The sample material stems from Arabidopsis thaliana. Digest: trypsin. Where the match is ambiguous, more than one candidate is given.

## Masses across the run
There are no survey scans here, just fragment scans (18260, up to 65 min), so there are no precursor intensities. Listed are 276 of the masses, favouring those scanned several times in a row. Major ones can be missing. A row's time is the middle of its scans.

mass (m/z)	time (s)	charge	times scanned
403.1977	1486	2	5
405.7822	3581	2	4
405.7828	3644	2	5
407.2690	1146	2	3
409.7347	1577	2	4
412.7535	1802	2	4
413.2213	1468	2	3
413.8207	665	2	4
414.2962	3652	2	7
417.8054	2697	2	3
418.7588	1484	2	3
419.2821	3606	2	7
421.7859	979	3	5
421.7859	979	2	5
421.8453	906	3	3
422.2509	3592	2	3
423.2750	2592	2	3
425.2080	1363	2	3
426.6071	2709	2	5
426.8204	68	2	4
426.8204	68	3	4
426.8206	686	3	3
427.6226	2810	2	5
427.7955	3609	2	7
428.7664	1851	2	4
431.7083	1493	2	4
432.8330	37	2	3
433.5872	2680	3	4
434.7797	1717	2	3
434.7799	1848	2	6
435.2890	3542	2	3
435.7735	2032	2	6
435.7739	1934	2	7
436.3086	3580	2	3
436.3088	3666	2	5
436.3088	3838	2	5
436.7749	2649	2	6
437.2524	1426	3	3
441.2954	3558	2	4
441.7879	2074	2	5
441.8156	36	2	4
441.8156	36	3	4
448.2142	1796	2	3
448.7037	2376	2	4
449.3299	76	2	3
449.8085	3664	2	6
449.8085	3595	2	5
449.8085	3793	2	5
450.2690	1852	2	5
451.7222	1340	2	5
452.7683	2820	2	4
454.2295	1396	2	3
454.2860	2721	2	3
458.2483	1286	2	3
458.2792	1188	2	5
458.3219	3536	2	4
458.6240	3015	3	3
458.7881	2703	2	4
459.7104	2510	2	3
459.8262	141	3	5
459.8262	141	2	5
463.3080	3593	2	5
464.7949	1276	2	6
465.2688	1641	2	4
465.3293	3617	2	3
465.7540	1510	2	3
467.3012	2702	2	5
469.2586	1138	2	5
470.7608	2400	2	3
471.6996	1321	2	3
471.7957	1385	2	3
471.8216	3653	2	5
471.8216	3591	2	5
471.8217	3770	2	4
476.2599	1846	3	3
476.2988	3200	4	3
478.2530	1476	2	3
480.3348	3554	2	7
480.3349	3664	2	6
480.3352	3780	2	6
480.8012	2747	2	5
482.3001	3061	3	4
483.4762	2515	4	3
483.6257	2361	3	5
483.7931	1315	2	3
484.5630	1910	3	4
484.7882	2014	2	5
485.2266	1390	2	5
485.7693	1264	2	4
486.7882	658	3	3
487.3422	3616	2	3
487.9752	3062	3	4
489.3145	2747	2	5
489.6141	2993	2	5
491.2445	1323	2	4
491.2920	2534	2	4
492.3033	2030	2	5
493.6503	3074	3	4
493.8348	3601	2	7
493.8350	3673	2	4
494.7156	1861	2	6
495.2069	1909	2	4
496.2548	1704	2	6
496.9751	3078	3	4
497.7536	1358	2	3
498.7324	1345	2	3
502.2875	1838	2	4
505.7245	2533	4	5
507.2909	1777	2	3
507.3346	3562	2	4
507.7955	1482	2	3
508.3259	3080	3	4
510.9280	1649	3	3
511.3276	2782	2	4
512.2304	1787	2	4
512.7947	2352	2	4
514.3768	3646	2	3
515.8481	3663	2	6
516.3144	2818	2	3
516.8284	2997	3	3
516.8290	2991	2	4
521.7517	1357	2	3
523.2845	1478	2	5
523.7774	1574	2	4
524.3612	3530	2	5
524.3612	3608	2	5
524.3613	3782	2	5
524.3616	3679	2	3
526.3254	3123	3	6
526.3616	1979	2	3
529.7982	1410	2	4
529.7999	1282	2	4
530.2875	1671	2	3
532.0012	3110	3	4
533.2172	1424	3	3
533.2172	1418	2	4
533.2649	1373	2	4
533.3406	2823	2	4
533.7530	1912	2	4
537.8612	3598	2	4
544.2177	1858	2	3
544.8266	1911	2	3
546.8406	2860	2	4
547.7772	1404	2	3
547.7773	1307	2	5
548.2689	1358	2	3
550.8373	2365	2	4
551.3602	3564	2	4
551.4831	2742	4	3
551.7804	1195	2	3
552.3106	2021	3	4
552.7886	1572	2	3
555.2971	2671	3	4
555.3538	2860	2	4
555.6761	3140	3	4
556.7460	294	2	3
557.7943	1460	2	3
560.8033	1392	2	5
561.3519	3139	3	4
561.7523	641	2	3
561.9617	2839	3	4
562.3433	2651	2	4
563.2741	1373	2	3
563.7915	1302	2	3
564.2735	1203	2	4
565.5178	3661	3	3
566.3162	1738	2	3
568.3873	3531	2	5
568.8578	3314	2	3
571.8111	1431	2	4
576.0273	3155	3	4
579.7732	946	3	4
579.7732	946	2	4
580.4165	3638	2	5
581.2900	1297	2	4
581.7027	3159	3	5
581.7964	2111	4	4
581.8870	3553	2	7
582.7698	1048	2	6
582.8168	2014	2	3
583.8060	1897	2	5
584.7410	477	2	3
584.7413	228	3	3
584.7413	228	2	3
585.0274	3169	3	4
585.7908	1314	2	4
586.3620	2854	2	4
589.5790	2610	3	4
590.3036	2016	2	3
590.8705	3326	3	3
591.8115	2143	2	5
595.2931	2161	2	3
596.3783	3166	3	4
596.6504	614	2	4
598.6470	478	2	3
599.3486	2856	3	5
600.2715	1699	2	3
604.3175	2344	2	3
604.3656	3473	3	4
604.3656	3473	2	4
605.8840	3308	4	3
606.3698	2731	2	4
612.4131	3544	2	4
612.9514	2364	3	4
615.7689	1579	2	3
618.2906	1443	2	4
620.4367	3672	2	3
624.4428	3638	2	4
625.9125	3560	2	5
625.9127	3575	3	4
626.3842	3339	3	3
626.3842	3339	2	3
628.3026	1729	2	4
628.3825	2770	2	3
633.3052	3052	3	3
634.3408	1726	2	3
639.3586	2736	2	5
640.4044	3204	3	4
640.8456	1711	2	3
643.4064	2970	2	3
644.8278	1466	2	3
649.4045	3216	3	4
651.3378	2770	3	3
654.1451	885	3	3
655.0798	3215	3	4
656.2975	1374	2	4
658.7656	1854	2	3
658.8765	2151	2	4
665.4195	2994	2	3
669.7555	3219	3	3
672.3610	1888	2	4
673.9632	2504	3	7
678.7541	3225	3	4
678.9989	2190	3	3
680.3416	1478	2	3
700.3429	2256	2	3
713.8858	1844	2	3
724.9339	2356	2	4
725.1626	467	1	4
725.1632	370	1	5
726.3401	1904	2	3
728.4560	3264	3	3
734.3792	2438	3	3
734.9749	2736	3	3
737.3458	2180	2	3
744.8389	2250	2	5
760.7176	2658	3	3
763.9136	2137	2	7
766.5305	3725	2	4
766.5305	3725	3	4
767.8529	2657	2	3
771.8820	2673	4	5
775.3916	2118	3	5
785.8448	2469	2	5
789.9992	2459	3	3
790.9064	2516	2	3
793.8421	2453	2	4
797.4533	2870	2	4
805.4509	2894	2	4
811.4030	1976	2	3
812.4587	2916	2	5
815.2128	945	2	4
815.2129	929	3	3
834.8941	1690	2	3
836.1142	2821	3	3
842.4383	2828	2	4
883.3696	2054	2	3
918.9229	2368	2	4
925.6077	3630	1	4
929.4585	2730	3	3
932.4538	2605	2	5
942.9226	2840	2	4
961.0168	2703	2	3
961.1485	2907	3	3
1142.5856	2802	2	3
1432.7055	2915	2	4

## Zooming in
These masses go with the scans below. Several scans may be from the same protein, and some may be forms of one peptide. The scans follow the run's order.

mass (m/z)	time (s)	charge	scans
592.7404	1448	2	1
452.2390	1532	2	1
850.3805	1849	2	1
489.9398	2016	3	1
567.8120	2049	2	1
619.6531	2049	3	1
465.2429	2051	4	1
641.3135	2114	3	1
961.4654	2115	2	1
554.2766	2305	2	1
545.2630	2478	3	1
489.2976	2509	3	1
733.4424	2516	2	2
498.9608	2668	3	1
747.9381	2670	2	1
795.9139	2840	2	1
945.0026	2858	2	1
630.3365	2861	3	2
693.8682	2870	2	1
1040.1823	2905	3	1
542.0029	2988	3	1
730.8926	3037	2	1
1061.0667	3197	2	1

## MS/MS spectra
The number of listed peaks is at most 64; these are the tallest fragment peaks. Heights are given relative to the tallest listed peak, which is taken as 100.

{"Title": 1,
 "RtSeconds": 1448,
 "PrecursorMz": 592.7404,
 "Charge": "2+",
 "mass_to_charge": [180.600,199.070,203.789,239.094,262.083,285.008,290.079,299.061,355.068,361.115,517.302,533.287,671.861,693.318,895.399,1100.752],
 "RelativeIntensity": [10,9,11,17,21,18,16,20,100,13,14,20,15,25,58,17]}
Annotation: y5+ at 533.287; y6+ at 693.318; y8+ at 895.399; b2+ at 290.079; b3+ at 361.115; a2+ at 262.083
Peptide matches: {"C[Carbamidomethyl]EAMC[Carbamidomethyl]IDGTK": "90%"}

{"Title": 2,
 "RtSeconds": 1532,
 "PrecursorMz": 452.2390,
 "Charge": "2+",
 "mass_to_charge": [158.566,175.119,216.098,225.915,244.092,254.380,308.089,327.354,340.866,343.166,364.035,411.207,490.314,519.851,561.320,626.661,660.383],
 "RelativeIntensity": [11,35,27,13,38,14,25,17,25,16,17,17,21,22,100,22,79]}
Annotation: y1+ at 175.119; y5+ at 561.320; y6+ at 660.383; b2+ at 244.092; b3+ at 343.166; a2+ at 216.098
Peptide matches: {"NEVGMVVR": "90%"}

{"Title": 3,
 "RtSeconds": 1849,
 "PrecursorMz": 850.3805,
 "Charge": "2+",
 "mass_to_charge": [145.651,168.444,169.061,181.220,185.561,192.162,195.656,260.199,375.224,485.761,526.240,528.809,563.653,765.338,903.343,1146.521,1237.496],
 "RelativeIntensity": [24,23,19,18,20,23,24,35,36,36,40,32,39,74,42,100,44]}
Annotation: y2+ at 260.199; y3+ at 375.224; y11+ at 1146.521; b7+ at 765.338
Peptide matches: {"[Gln->pyro-Glu]-QSAFHPNPSSDSSDIK": "40%"}

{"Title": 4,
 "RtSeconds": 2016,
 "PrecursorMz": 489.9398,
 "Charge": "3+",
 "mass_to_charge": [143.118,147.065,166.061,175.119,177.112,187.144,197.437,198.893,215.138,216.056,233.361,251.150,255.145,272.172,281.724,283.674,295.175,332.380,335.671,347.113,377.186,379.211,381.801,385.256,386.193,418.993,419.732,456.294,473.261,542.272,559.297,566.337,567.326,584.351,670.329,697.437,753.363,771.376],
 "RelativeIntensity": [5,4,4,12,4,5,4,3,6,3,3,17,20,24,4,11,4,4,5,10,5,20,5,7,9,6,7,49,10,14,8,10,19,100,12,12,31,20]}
Annotation: y1+ at 175.119; y2+ at 272.172; y3+ at 385.256; y4+ at 456.294; y5+ at 584.351; y6+ at 697.437; b2+ at 251.150; b3+ at 379.211; b4+ at 542.272; b5+ at 670.329; b5++ at 335.671; b6+ at 771.376; b6++ at 386.193; y2-NH3+ at 255.145; y5-NH3+ at 567.326; b6-H2O+ at 753.363; b6-H2O++ at 377.186; TI-CO internal at 187.144; TI internal at 215.138
Peptide matches: {"IHQYQTIQAIPR": "99%"}

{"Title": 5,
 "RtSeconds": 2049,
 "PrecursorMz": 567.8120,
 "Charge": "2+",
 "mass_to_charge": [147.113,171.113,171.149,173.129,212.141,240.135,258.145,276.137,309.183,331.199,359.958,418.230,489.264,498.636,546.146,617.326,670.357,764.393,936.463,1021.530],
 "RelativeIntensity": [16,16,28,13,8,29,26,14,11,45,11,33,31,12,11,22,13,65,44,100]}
Annotation: y1+ at 147.113; y3+ at 331.199; y4+ at 418.230; y5+ at 489.264; y6+ at 617.326; y7+ at 764.393; y10+ at 1021.530; b2+ at 171.113; b3+ at 258.145; b3-H2O+ at 240.135; FQ internal at 276.137
Peptide matches: {"IGSLFQASPSK": "99%"}

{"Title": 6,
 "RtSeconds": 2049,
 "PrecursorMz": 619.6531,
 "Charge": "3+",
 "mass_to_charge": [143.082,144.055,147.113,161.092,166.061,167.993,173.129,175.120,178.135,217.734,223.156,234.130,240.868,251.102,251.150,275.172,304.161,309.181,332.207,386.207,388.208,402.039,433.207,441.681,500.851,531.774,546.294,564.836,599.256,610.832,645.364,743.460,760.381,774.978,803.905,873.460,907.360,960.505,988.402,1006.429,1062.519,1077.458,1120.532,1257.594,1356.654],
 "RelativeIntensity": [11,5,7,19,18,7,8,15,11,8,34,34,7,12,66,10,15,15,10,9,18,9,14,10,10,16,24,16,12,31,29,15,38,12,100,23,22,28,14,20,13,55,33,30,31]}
Annotation: y1+ at 175.120; y2+ at 304.161; y3+ at 433.207; y4+ at 546.294; y5+ at 645.364; y6+ at 760.381; y7+ at 873.460; y8+ at 960.505; y9+ at 1120.532; y10+ at 1257.594; y11+ at 1356.654; y13++ at 803.905; b2+ at 251.150; b3+ at 388.208; a2+ at 223.156
Peptide matches: {"LHHIVHC[Carbamidomethyl]SLDVIEER": "99%"}

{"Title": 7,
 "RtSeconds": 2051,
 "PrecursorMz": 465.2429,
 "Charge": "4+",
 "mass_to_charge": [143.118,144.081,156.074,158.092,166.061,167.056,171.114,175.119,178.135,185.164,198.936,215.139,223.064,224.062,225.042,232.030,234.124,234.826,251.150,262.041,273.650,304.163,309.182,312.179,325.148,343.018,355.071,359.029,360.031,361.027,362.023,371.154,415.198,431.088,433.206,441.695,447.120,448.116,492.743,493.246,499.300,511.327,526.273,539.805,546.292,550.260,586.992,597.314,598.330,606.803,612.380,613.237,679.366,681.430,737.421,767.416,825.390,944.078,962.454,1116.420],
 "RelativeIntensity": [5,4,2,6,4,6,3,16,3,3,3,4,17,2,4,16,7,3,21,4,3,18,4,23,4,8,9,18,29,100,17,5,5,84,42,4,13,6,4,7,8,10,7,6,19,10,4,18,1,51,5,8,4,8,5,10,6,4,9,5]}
Annotation: y1+ at 175.119; y2+ at 304.163; y3+ at 433.206; y4+ at 546.292; y4++ at 273.650; b2+ at 251.150; b6+ at 737.421; b8++ at 492.743; b10++ at 606.803; y1-NH3+ at 158.092; y3-H2O+ at 415.198; b8++ iso1 at 493.246
Peptide matches: {"LHHIVHC[Carbamidomethyl]SLDVIEER selected as M+1": "99%"}

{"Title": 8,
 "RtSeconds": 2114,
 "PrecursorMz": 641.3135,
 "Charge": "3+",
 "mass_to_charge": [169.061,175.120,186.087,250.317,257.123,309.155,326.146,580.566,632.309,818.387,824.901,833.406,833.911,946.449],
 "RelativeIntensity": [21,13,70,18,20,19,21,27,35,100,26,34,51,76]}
Annotation: y1+ at 175.120; y5+ at 632.309; y6+ at 818.387; y7+ at 946.449; y14++ at 833.406; b2+ at 186.087; b3+ at 257.123; b2-NH3+ at 169.061; PNN internal at 326.146; y14++ iso1 at 833.911
Peptide matches: {"ANAPPSPNNIQWNQSQR": "90%"}

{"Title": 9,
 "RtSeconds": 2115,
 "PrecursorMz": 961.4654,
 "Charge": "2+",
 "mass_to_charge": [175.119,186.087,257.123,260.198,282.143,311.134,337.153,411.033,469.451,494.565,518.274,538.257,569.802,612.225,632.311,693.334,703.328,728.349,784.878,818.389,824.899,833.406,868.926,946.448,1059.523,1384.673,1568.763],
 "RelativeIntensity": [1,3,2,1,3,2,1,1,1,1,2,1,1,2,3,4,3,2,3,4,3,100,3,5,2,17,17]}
The same neutral mass as scan 8, in a different charge state and at about the same time. The peaks in common include that scan's b2+, b3+, y1+, y5+, y6+, y7+ and y14++.
Annotation: y1+ at 175.119; y4+ at 518.274; y5+ at 632.311; y6+ at 818.389; y7+ at 946.448; y8+ at 1059.523; y11+ at 1384.673; y13+ at 1568.763; y13++ at 784.878; y14++ at 833.406; y15++ at 868.926; b2+ at 186.087; b3+ at 257.123; b6+ at 538.257; y14-NH3++ at 824.899; b4-NH3+ at 337.153; PPS internal at 282.143
Peptide matches: {"ANAPPSPNNIQWNQSQR": "99%"}

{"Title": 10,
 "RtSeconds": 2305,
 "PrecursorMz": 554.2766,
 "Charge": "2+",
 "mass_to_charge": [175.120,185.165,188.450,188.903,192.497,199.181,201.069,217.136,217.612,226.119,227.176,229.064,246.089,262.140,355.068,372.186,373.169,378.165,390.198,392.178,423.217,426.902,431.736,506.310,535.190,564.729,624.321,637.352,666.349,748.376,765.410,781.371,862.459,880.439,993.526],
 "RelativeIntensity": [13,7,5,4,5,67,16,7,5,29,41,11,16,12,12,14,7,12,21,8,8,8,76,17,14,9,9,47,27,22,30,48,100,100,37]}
Annotation: y1+ at 175.120; y4+ at 506.310; y5+ at 637.352; y6+ at 765.410; y7+ at 862.459; y7++ at 431.736; b2+ at 246.089; y6-NH3+ at 748.376; b2-NH3+ at 229.064
Peptide matches: {"MNPQMAFIR": "99%"}

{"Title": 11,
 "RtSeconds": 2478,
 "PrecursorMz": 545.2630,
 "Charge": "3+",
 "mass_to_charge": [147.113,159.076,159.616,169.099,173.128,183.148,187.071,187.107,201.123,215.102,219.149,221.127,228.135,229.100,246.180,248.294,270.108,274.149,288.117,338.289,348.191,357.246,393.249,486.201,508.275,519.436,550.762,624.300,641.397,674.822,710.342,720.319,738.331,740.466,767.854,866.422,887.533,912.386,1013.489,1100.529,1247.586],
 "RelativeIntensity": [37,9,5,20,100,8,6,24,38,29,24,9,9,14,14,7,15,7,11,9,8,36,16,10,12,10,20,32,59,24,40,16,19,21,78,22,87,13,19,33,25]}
Annotation: y1+ at 147.113; y2+ at 246.180; y3+ at 393.249; y4+ at 508.275; y6+ at 738.331; y7+ at 866.422; y8+ at 1013.489; y9+ at 1100.529; y9++ at 550.762; y10+ at 1247.586; y10++ at 624.300; y11++ at 674.822; y12++ at 710.342; y13++ at 767.854; b2+ at 215.102; y6-H2O+ at 720.319; a2+ at 187.107; DA-CO internal at 159.076; DA internal at 187.071; DAT-H2O internal at 270.108; DAT internal at 288.117
Peptide matches: {"VDATFSFKDDDFVK": "99%"}

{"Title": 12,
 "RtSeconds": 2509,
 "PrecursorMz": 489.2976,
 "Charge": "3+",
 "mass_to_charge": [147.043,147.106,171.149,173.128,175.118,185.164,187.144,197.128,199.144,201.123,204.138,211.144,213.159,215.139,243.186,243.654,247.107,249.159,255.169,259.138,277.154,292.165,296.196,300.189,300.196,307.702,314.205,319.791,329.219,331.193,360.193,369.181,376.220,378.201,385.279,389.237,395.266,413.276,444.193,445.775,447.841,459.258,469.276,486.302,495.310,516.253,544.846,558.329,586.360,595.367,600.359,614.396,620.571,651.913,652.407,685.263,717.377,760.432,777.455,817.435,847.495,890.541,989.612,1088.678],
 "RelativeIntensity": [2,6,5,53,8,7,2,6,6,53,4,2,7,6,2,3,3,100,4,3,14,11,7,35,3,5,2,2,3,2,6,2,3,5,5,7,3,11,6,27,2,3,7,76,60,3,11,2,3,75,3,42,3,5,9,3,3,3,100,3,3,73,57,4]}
Annotation: y1+ at 175.118; y4+ at 486.302; y4++ at 243.654; y5+ at 614.396; y5++ at 307.702; y6+ at 777.455; y6++ at 389.237; y7+ at 890.541; y7++ at 445.775; y8+ at 989.612; y8++ at 495.310; y9+ at 1088.678; y9++ at 544.846; y10++ at 595.367; y11++ at 651.913; b2+ at 277.154; b3+ at 378.201; y2-NH3+ at 259.138; y4-NH3+ at 469.276; y6-NH3+ at 760.432; y10-H2O++ at 586.360; b3-H2O+ at 360.193; b4-H2O+ at 459.258; b5-H2O+ at 558.329; a2+ at 249.159; VV-CO internal at 171.149; TV-CO internal at 173.128; VL-CO internal at 185.164; IT-CO internal at 187.144; IT-H2O internal at 197.128; VV internal at 199.144; TV internal at 201.123; PL internal at 211.144; VL internal at 213.159; IT internal at 215.139; YK internal at 292.165; ITV-H2O internal at 296.196; TVV internal at 300.189; ITV internal at 314.205; VLY internal at 376.220; ITVV internal at 413.276
Peptide matches: {"YITVVLYKPLTR": "99%"}

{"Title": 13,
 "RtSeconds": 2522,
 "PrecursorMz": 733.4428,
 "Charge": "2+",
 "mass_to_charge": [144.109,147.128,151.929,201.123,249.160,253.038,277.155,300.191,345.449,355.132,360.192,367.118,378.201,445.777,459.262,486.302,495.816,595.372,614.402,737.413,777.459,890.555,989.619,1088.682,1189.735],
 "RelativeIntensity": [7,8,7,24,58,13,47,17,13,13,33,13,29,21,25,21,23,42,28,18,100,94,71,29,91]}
The same neutral mass as scan 12, in a different charge state and at about the same time. Shared peaks include scan 12's y4+, y5+, y6+, y7+, y7++, y8+, y9+ and y10++.
Annotation: y4+ at 486.302; y5+ at 614.402; y6+ at 777.459; y7+ at 890.555; y7++ at 445.777; y8+ at 989.619; y9+ at 1088.682; y10+ at 1189.735; y10++ at 595.372; b2+ at 277.155; b3+ at 378.201; b3-H2O+ at 360.192; b4-H2O+ at 459.262; a2+ at 249.160; TV internal at 201.123; TVV internal at 300.191
Peptide matches: {"YITVVLYKPLTR": "99%"}

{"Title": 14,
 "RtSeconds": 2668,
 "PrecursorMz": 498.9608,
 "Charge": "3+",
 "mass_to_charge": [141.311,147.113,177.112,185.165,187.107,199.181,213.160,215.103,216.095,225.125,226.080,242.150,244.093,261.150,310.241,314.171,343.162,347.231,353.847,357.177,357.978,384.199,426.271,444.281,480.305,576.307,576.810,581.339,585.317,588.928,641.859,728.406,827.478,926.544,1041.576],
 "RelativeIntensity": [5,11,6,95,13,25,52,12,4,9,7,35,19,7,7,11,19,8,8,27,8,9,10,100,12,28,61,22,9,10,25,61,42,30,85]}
Annotation: y1+ at 147.113; y3+ at 347.231; y4+ at 444.281; y5+ at 581.339; y6+ at 728.406; y7+ at 827.478; y8+ at 926.544; y9+ at 1041.576; y10++ at 585.317; y11++ at 641.859; b2+ at 213.160; y4-H2O+ at 426.271; y10-H2O++ at 576.307; y10-NH3++ at 576.810; a2+ at 185.165; DV-CO internal at 187.107; DV internal at 215.103; LQ internal at 242.150; QD internal at 244.093; DVV internal at 314.171; QDV internal at 343.162; LQD internal at 357.177
Peptide matches: {"VLLQDVVFHPSLK": "99%"}

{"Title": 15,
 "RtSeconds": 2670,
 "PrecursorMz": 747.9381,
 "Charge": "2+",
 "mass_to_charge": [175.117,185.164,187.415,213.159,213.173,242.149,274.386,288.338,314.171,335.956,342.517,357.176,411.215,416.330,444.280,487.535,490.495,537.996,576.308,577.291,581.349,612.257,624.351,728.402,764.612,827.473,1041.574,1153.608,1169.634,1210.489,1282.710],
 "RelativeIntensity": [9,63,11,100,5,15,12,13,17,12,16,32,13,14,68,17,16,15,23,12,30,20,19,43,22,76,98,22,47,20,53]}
Same neutral mass as scan 14, in a different charge state and at about the same time. The peaks in common include that scan's b2+, y4+, y5+, y6+, y7+ and y9+.
Annotation: y4+ at 444.280; y5+ at 581.349; y6+ at 728.402; y7+ at 827.473; y9+ at 1041.574; y10+ at 1169.634; y11+ at 1282.710; b2+ at 213.159; y10-H2O++ at 576.308; a2+ at 185.164; LQ internal at 242.149; DVV internal at 314.171; LQD internal at 357.176
Peptide matches: {"VLLQDVVFHPSLK": "99%"}

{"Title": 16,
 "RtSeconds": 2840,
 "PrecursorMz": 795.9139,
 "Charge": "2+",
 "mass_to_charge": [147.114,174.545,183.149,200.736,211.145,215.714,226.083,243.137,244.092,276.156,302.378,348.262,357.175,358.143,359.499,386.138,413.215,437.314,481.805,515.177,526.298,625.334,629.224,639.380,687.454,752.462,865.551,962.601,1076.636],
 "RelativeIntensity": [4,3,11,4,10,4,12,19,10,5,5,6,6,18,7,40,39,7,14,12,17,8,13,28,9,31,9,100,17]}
Annotation: y1+ at 147.114; y2+ at 276.156; y3+ at 413.215; y4+ at 526.298; y5+ at 639.380; y6+ at 752.462; y7+ at 865.551; y8+ at 962.601; y8++ at 481.805; y9+ at 1076.636; b3+ at 386.138; b4+ at 515.177; b5+ at 629.224; a3+ at 358.143; PI-CO internal at 183.149; PI internal at 211.145; EN-H2O internal at 226.083; EN internal at 244.092; LEN internal at 357.175; PIIL internal at 437.314; PIILIH internal at 687.454
Peptide matches: {"C[Pyro-carbamidomethyl]ELENPIILIHEK": "70%"}

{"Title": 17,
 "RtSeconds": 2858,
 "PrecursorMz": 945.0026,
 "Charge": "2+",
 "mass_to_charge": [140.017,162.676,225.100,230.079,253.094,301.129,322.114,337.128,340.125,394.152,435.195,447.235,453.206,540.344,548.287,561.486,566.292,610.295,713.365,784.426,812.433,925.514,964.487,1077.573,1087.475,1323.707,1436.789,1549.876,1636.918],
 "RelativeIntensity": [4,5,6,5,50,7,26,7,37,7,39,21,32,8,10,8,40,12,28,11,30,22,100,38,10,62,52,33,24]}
Annotation: y3+ at 447.235; y4+ at 610.295; y8+ at 964.487; y9+ at 1077.573; y11+ at 1323.707; y12+ at 1436.789; y13+ at 1549.876; y14+ at 1636.918; b2+ at 253.094; b3+ at 340.125; b4+ at 453.206; b5+ at 566.292; b6+ at 713.365; b7+ at 812.433; b8+ at 925.514; b3-H2O+ at 322.114; b4-H2O+ at 435.195; b5-H2O+ at 548.287; a2+ at 225.100; YH internal at 301.129
Peptide matches: {"DHSILFVLPSGIYHYK": "99%"}

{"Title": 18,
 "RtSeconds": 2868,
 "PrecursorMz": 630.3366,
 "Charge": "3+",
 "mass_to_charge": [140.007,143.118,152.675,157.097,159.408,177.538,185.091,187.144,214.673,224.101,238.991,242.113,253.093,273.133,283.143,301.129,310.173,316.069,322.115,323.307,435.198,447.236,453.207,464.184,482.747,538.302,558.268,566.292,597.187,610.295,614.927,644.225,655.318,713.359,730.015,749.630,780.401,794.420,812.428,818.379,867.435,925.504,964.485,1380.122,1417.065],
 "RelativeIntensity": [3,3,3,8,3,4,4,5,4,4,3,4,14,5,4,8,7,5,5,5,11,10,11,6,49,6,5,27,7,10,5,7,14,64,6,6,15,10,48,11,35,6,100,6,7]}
The same neutral mass as scan 17, at another charge and at about the same time. The peaks in common include that scan's b4+, b5+, b6+, b7+, b8+, y3+, y4+ and y8+.
Annotation: y2+ at 310.173; y3+ at 447.236; y4+ at 610.295; y6+ at 780.401; y7+ at 867.435; y8+ at 964.485; y8++ at 482.747; b2+ at 253.093; b4+ at 453.207; b5+ at 566.292; b6+ at 713.359; b7+ at 812.428; b8+ at 925.504; b3-H2O+ at 322.115; b4-H2O+ at 435.198; b7-H2O+ at 794.420; PS-CO internal at 157.097; PS internal at 185.091; PSG-H2O internal at 224.101; PSG internal at 242.113; YH-CO internal at 273.133; YH internal at 301.129; PSGIYH internal at 655.318
Peptide matches: {"DHSILFVLPSGIYHYK": "99%"}

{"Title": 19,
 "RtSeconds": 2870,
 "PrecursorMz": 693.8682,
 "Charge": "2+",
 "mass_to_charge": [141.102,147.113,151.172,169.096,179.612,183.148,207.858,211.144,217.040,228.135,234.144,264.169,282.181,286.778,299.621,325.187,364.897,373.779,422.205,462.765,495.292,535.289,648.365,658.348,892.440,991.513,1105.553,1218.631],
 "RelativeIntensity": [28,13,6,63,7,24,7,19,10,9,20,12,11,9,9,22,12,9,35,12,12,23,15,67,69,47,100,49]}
Annotation: y1+ at 147.113; y2+ at 234.144; y4+ at 422.205; y5+ at 535.289; y6+ at 648.365; y8+ at 892.440; y9+ at 991.513; y10+ at 1105.553; y11+ at 1218.631; y12++ at 658.348; b2+ at 169.096; b3+ at 282.181; b5+ at 495.292; b3-H2O+ at 264.169; a2+ at 141.102; PI-CO internal at 183.148; PI internal at 211.144; IN internal at 228.135; PIN internal at 325.187
Peptide matches: {"APINVDELLGMSK": "99%"}

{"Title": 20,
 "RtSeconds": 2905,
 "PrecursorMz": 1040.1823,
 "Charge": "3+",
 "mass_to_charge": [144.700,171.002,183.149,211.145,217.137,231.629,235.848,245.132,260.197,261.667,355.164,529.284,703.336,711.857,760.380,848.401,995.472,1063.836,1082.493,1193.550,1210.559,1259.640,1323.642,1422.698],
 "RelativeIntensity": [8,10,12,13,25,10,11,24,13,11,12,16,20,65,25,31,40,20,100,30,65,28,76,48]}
Annotation: y2+ at 260.197; y8+ at 848.401; y9+ at 995.472; y10+ at 1082.493; y11+ at 1210.559; y12+ at 1323.642; b2+ at 245.132; b13+ at 1422.698; b13++ at 711.857; b14++ at 760.380; b13-NH3++ at 703.336; a2+ at 217.137; PL-CO internal at 183.149; PL internal at 211.145
Peptide matches: {"MIVC[Carbamidomethyl]VAVVGHQNNPLYIQSFTDADDALK": "90%"}

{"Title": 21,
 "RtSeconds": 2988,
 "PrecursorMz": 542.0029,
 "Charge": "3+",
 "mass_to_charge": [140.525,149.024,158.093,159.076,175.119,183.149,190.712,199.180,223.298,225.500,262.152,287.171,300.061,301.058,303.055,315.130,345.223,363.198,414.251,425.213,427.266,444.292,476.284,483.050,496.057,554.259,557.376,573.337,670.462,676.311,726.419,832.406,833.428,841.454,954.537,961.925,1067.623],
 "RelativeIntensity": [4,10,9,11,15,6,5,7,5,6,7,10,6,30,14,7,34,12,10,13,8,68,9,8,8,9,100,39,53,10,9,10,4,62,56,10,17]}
Annotation: y1+ at 175.119; y3+ at 345.223; y4+ at 444.292; y5+ at 557.376; y6+ at 670.462; b3+ at 414.251; b8+ at 841.454; b9+ at 954.537; b10+ at 1067.623; y1-NH3+ at 158.093; y4-NH3+ at 427.266; AAGD internal at 315.130
Peptide matches: {"KVWIAAGDIILVGLR": "99%"}

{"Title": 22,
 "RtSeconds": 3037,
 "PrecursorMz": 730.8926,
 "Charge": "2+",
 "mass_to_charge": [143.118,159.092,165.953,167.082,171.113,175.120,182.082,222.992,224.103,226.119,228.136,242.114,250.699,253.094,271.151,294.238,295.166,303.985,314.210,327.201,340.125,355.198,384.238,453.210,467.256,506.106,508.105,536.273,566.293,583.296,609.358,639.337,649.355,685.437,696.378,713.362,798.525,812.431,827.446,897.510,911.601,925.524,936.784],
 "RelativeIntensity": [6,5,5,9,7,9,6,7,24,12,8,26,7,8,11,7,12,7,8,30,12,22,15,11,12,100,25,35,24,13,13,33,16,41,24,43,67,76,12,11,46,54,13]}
Against scan 18, this peptide measures about 428.22 Da lighter. Recurring here: that scan's b2+, b4+, b5+, b6+, b7+ and b8+. Shifted by that mass: scan 18's y4+ to 182.082 (y1+ here), y8+ to 536.273 (y5+ here).
Annotation: y1+ at 182.082; y2+ at 295.166; y5+ at 536.273; y6+ at 649.355; b2+ at 253.094; b3+ at 340.125; b4+ at 453.210; b5+ at 566.293; b6+ at 713.362; b7+ at 812.431; b8+ at 925.524; PSG-H2O internal at 224.103; PSG internal at 242.114; SIL internal at 314.210; LPSG internal at 355.198
Peptide matches: {"DHSILFVLPSGIY": "99%"}

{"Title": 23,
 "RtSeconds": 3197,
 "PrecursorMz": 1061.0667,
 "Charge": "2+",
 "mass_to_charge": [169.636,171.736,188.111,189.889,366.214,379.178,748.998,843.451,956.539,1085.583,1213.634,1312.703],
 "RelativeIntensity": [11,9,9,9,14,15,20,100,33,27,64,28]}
Annotation: y7+ at 843.451; y8+ at 956.539; y9+ at 1085.583; y10+ at 1213.634; y11+ at 1312.703
Peptide matches: {"YAFALELVQELPESIELR selected as M+1": "90%"}

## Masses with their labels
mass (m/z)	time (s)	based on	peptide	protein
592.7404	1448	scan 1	C[Carbamidomethyl]EAMC[Carbamidomethyl]IDGTK	Eukaryotic translation initiation factor 4C (A0A178VW73)
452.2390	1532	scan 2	NEVGMVVR	NUP1
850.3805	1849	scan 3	[Gln->pyro-Glu]-QSAFHPNPSSDSSDIK (only a guess)	KUA1, if the peptide is right
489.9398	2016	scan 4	IHQYQTIQAIPR	MUD21.12
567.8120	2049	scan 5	IGSLFQASPSK	NUP1
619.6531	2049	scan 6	LHHIVHC[Carbamidomethyl]SLDVIEER	Trafficking protein particle complex subunit 2-like protein (A0A178VLL4)
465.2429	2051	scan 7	LHHIVHC[Carbamidomethyl]SLDVIEER selected as M+1	Trafficking protein particle complex subunit 2-like protein (A0A178VLL4)
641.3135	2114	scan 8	ANAPPSPNNIQWNQSQR	a variant or close relative of KINB1
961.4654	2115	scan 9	ANAPPSPNNIQWNQSQR	a variant or close relative of KINB1
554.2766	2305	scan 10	MNPQMAFIR	SCP2
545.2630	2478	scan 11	VDATFSFKDDDFVK	SCP2
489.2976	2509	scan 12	YITVVLYKPLTR	KINB1
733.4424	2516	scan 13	YITVVLYKPLTR	KINB1
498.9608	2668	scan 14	VLLQDVVFHPSLK	MUD21.12
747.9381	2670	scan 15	VLLQDVVFHPSLK	MUD21.12
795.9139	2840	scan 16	C[Pyro-carbamidomethyl]ELENPIILIHEK (uncertain)	At3g13860, if the peptide is right
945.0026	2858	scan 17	DHSILFVLPSGIYHYK	KINB1
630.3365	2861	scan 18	DHSILFVLPSGIYHYK	KINB1
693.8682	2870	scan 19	APINVDELLGMSK	KUA1
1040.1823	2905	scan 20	MIVC[Carbamidomethyl]VAVVGHQNNPLYIQSFTDADDALK	Trafficking protein particle complex subunit 2-like protein (A0A178VLL4)
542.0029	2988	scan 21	KVWIAAGDIILVGLR	a variant or close relative of Eukaryotic translation initiation factor 4C (A0A178VW73)
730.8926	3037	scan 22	DHSILFVLPSGIY	KINB1
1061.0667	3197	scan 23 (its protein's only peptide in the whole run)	YAFALELVQELPESIELR selected as M+1	hypothetical protein (A0A5S9XY13) (rests on one peptide)

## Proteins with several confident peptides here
- Scans 1 and 21: 2 peptides of Eukaryotic translation initiation factor 4C (At2g04520, A0A178VW73) or of its close relatives.
- Scans 2 and 5: 2 peptides of Nuclear pore complex protein NUP1 (NUP1, Q9CAF4). These scans cover residues 185-192 and 320-330 of its 1309 residues.
- Scans 4, 14 and 15: 2 peptides of Ribosomal protein L25/Gln-tRNA synthetase, anti-codon-binding domain-containing protein (MUD21.12, Q9FKZ4). These scans cover residues 30-41 and 210-222 of its 249 residues.
- Scans 6, 7 and 20: 2 peptides of Trafficking protein particle complex subunit 2-like protein (At2g20930, A0A178VLL4). These scans cover residues 1-43 of its 140 residues.
- Scans 8, 9, 12, 13, 17, 18 and 22: 4 peptides of SNF1-related protein kinase regulatory subunit beta-1 (KINB1, Q84VQ1) or of its close relatives.
- Scans 10 and 11: 2 peptides of Sterol carrier protein 2 (SCP2, Q9FMN0). These scans cover residues 70-83 and 89-97 of its 123 residues.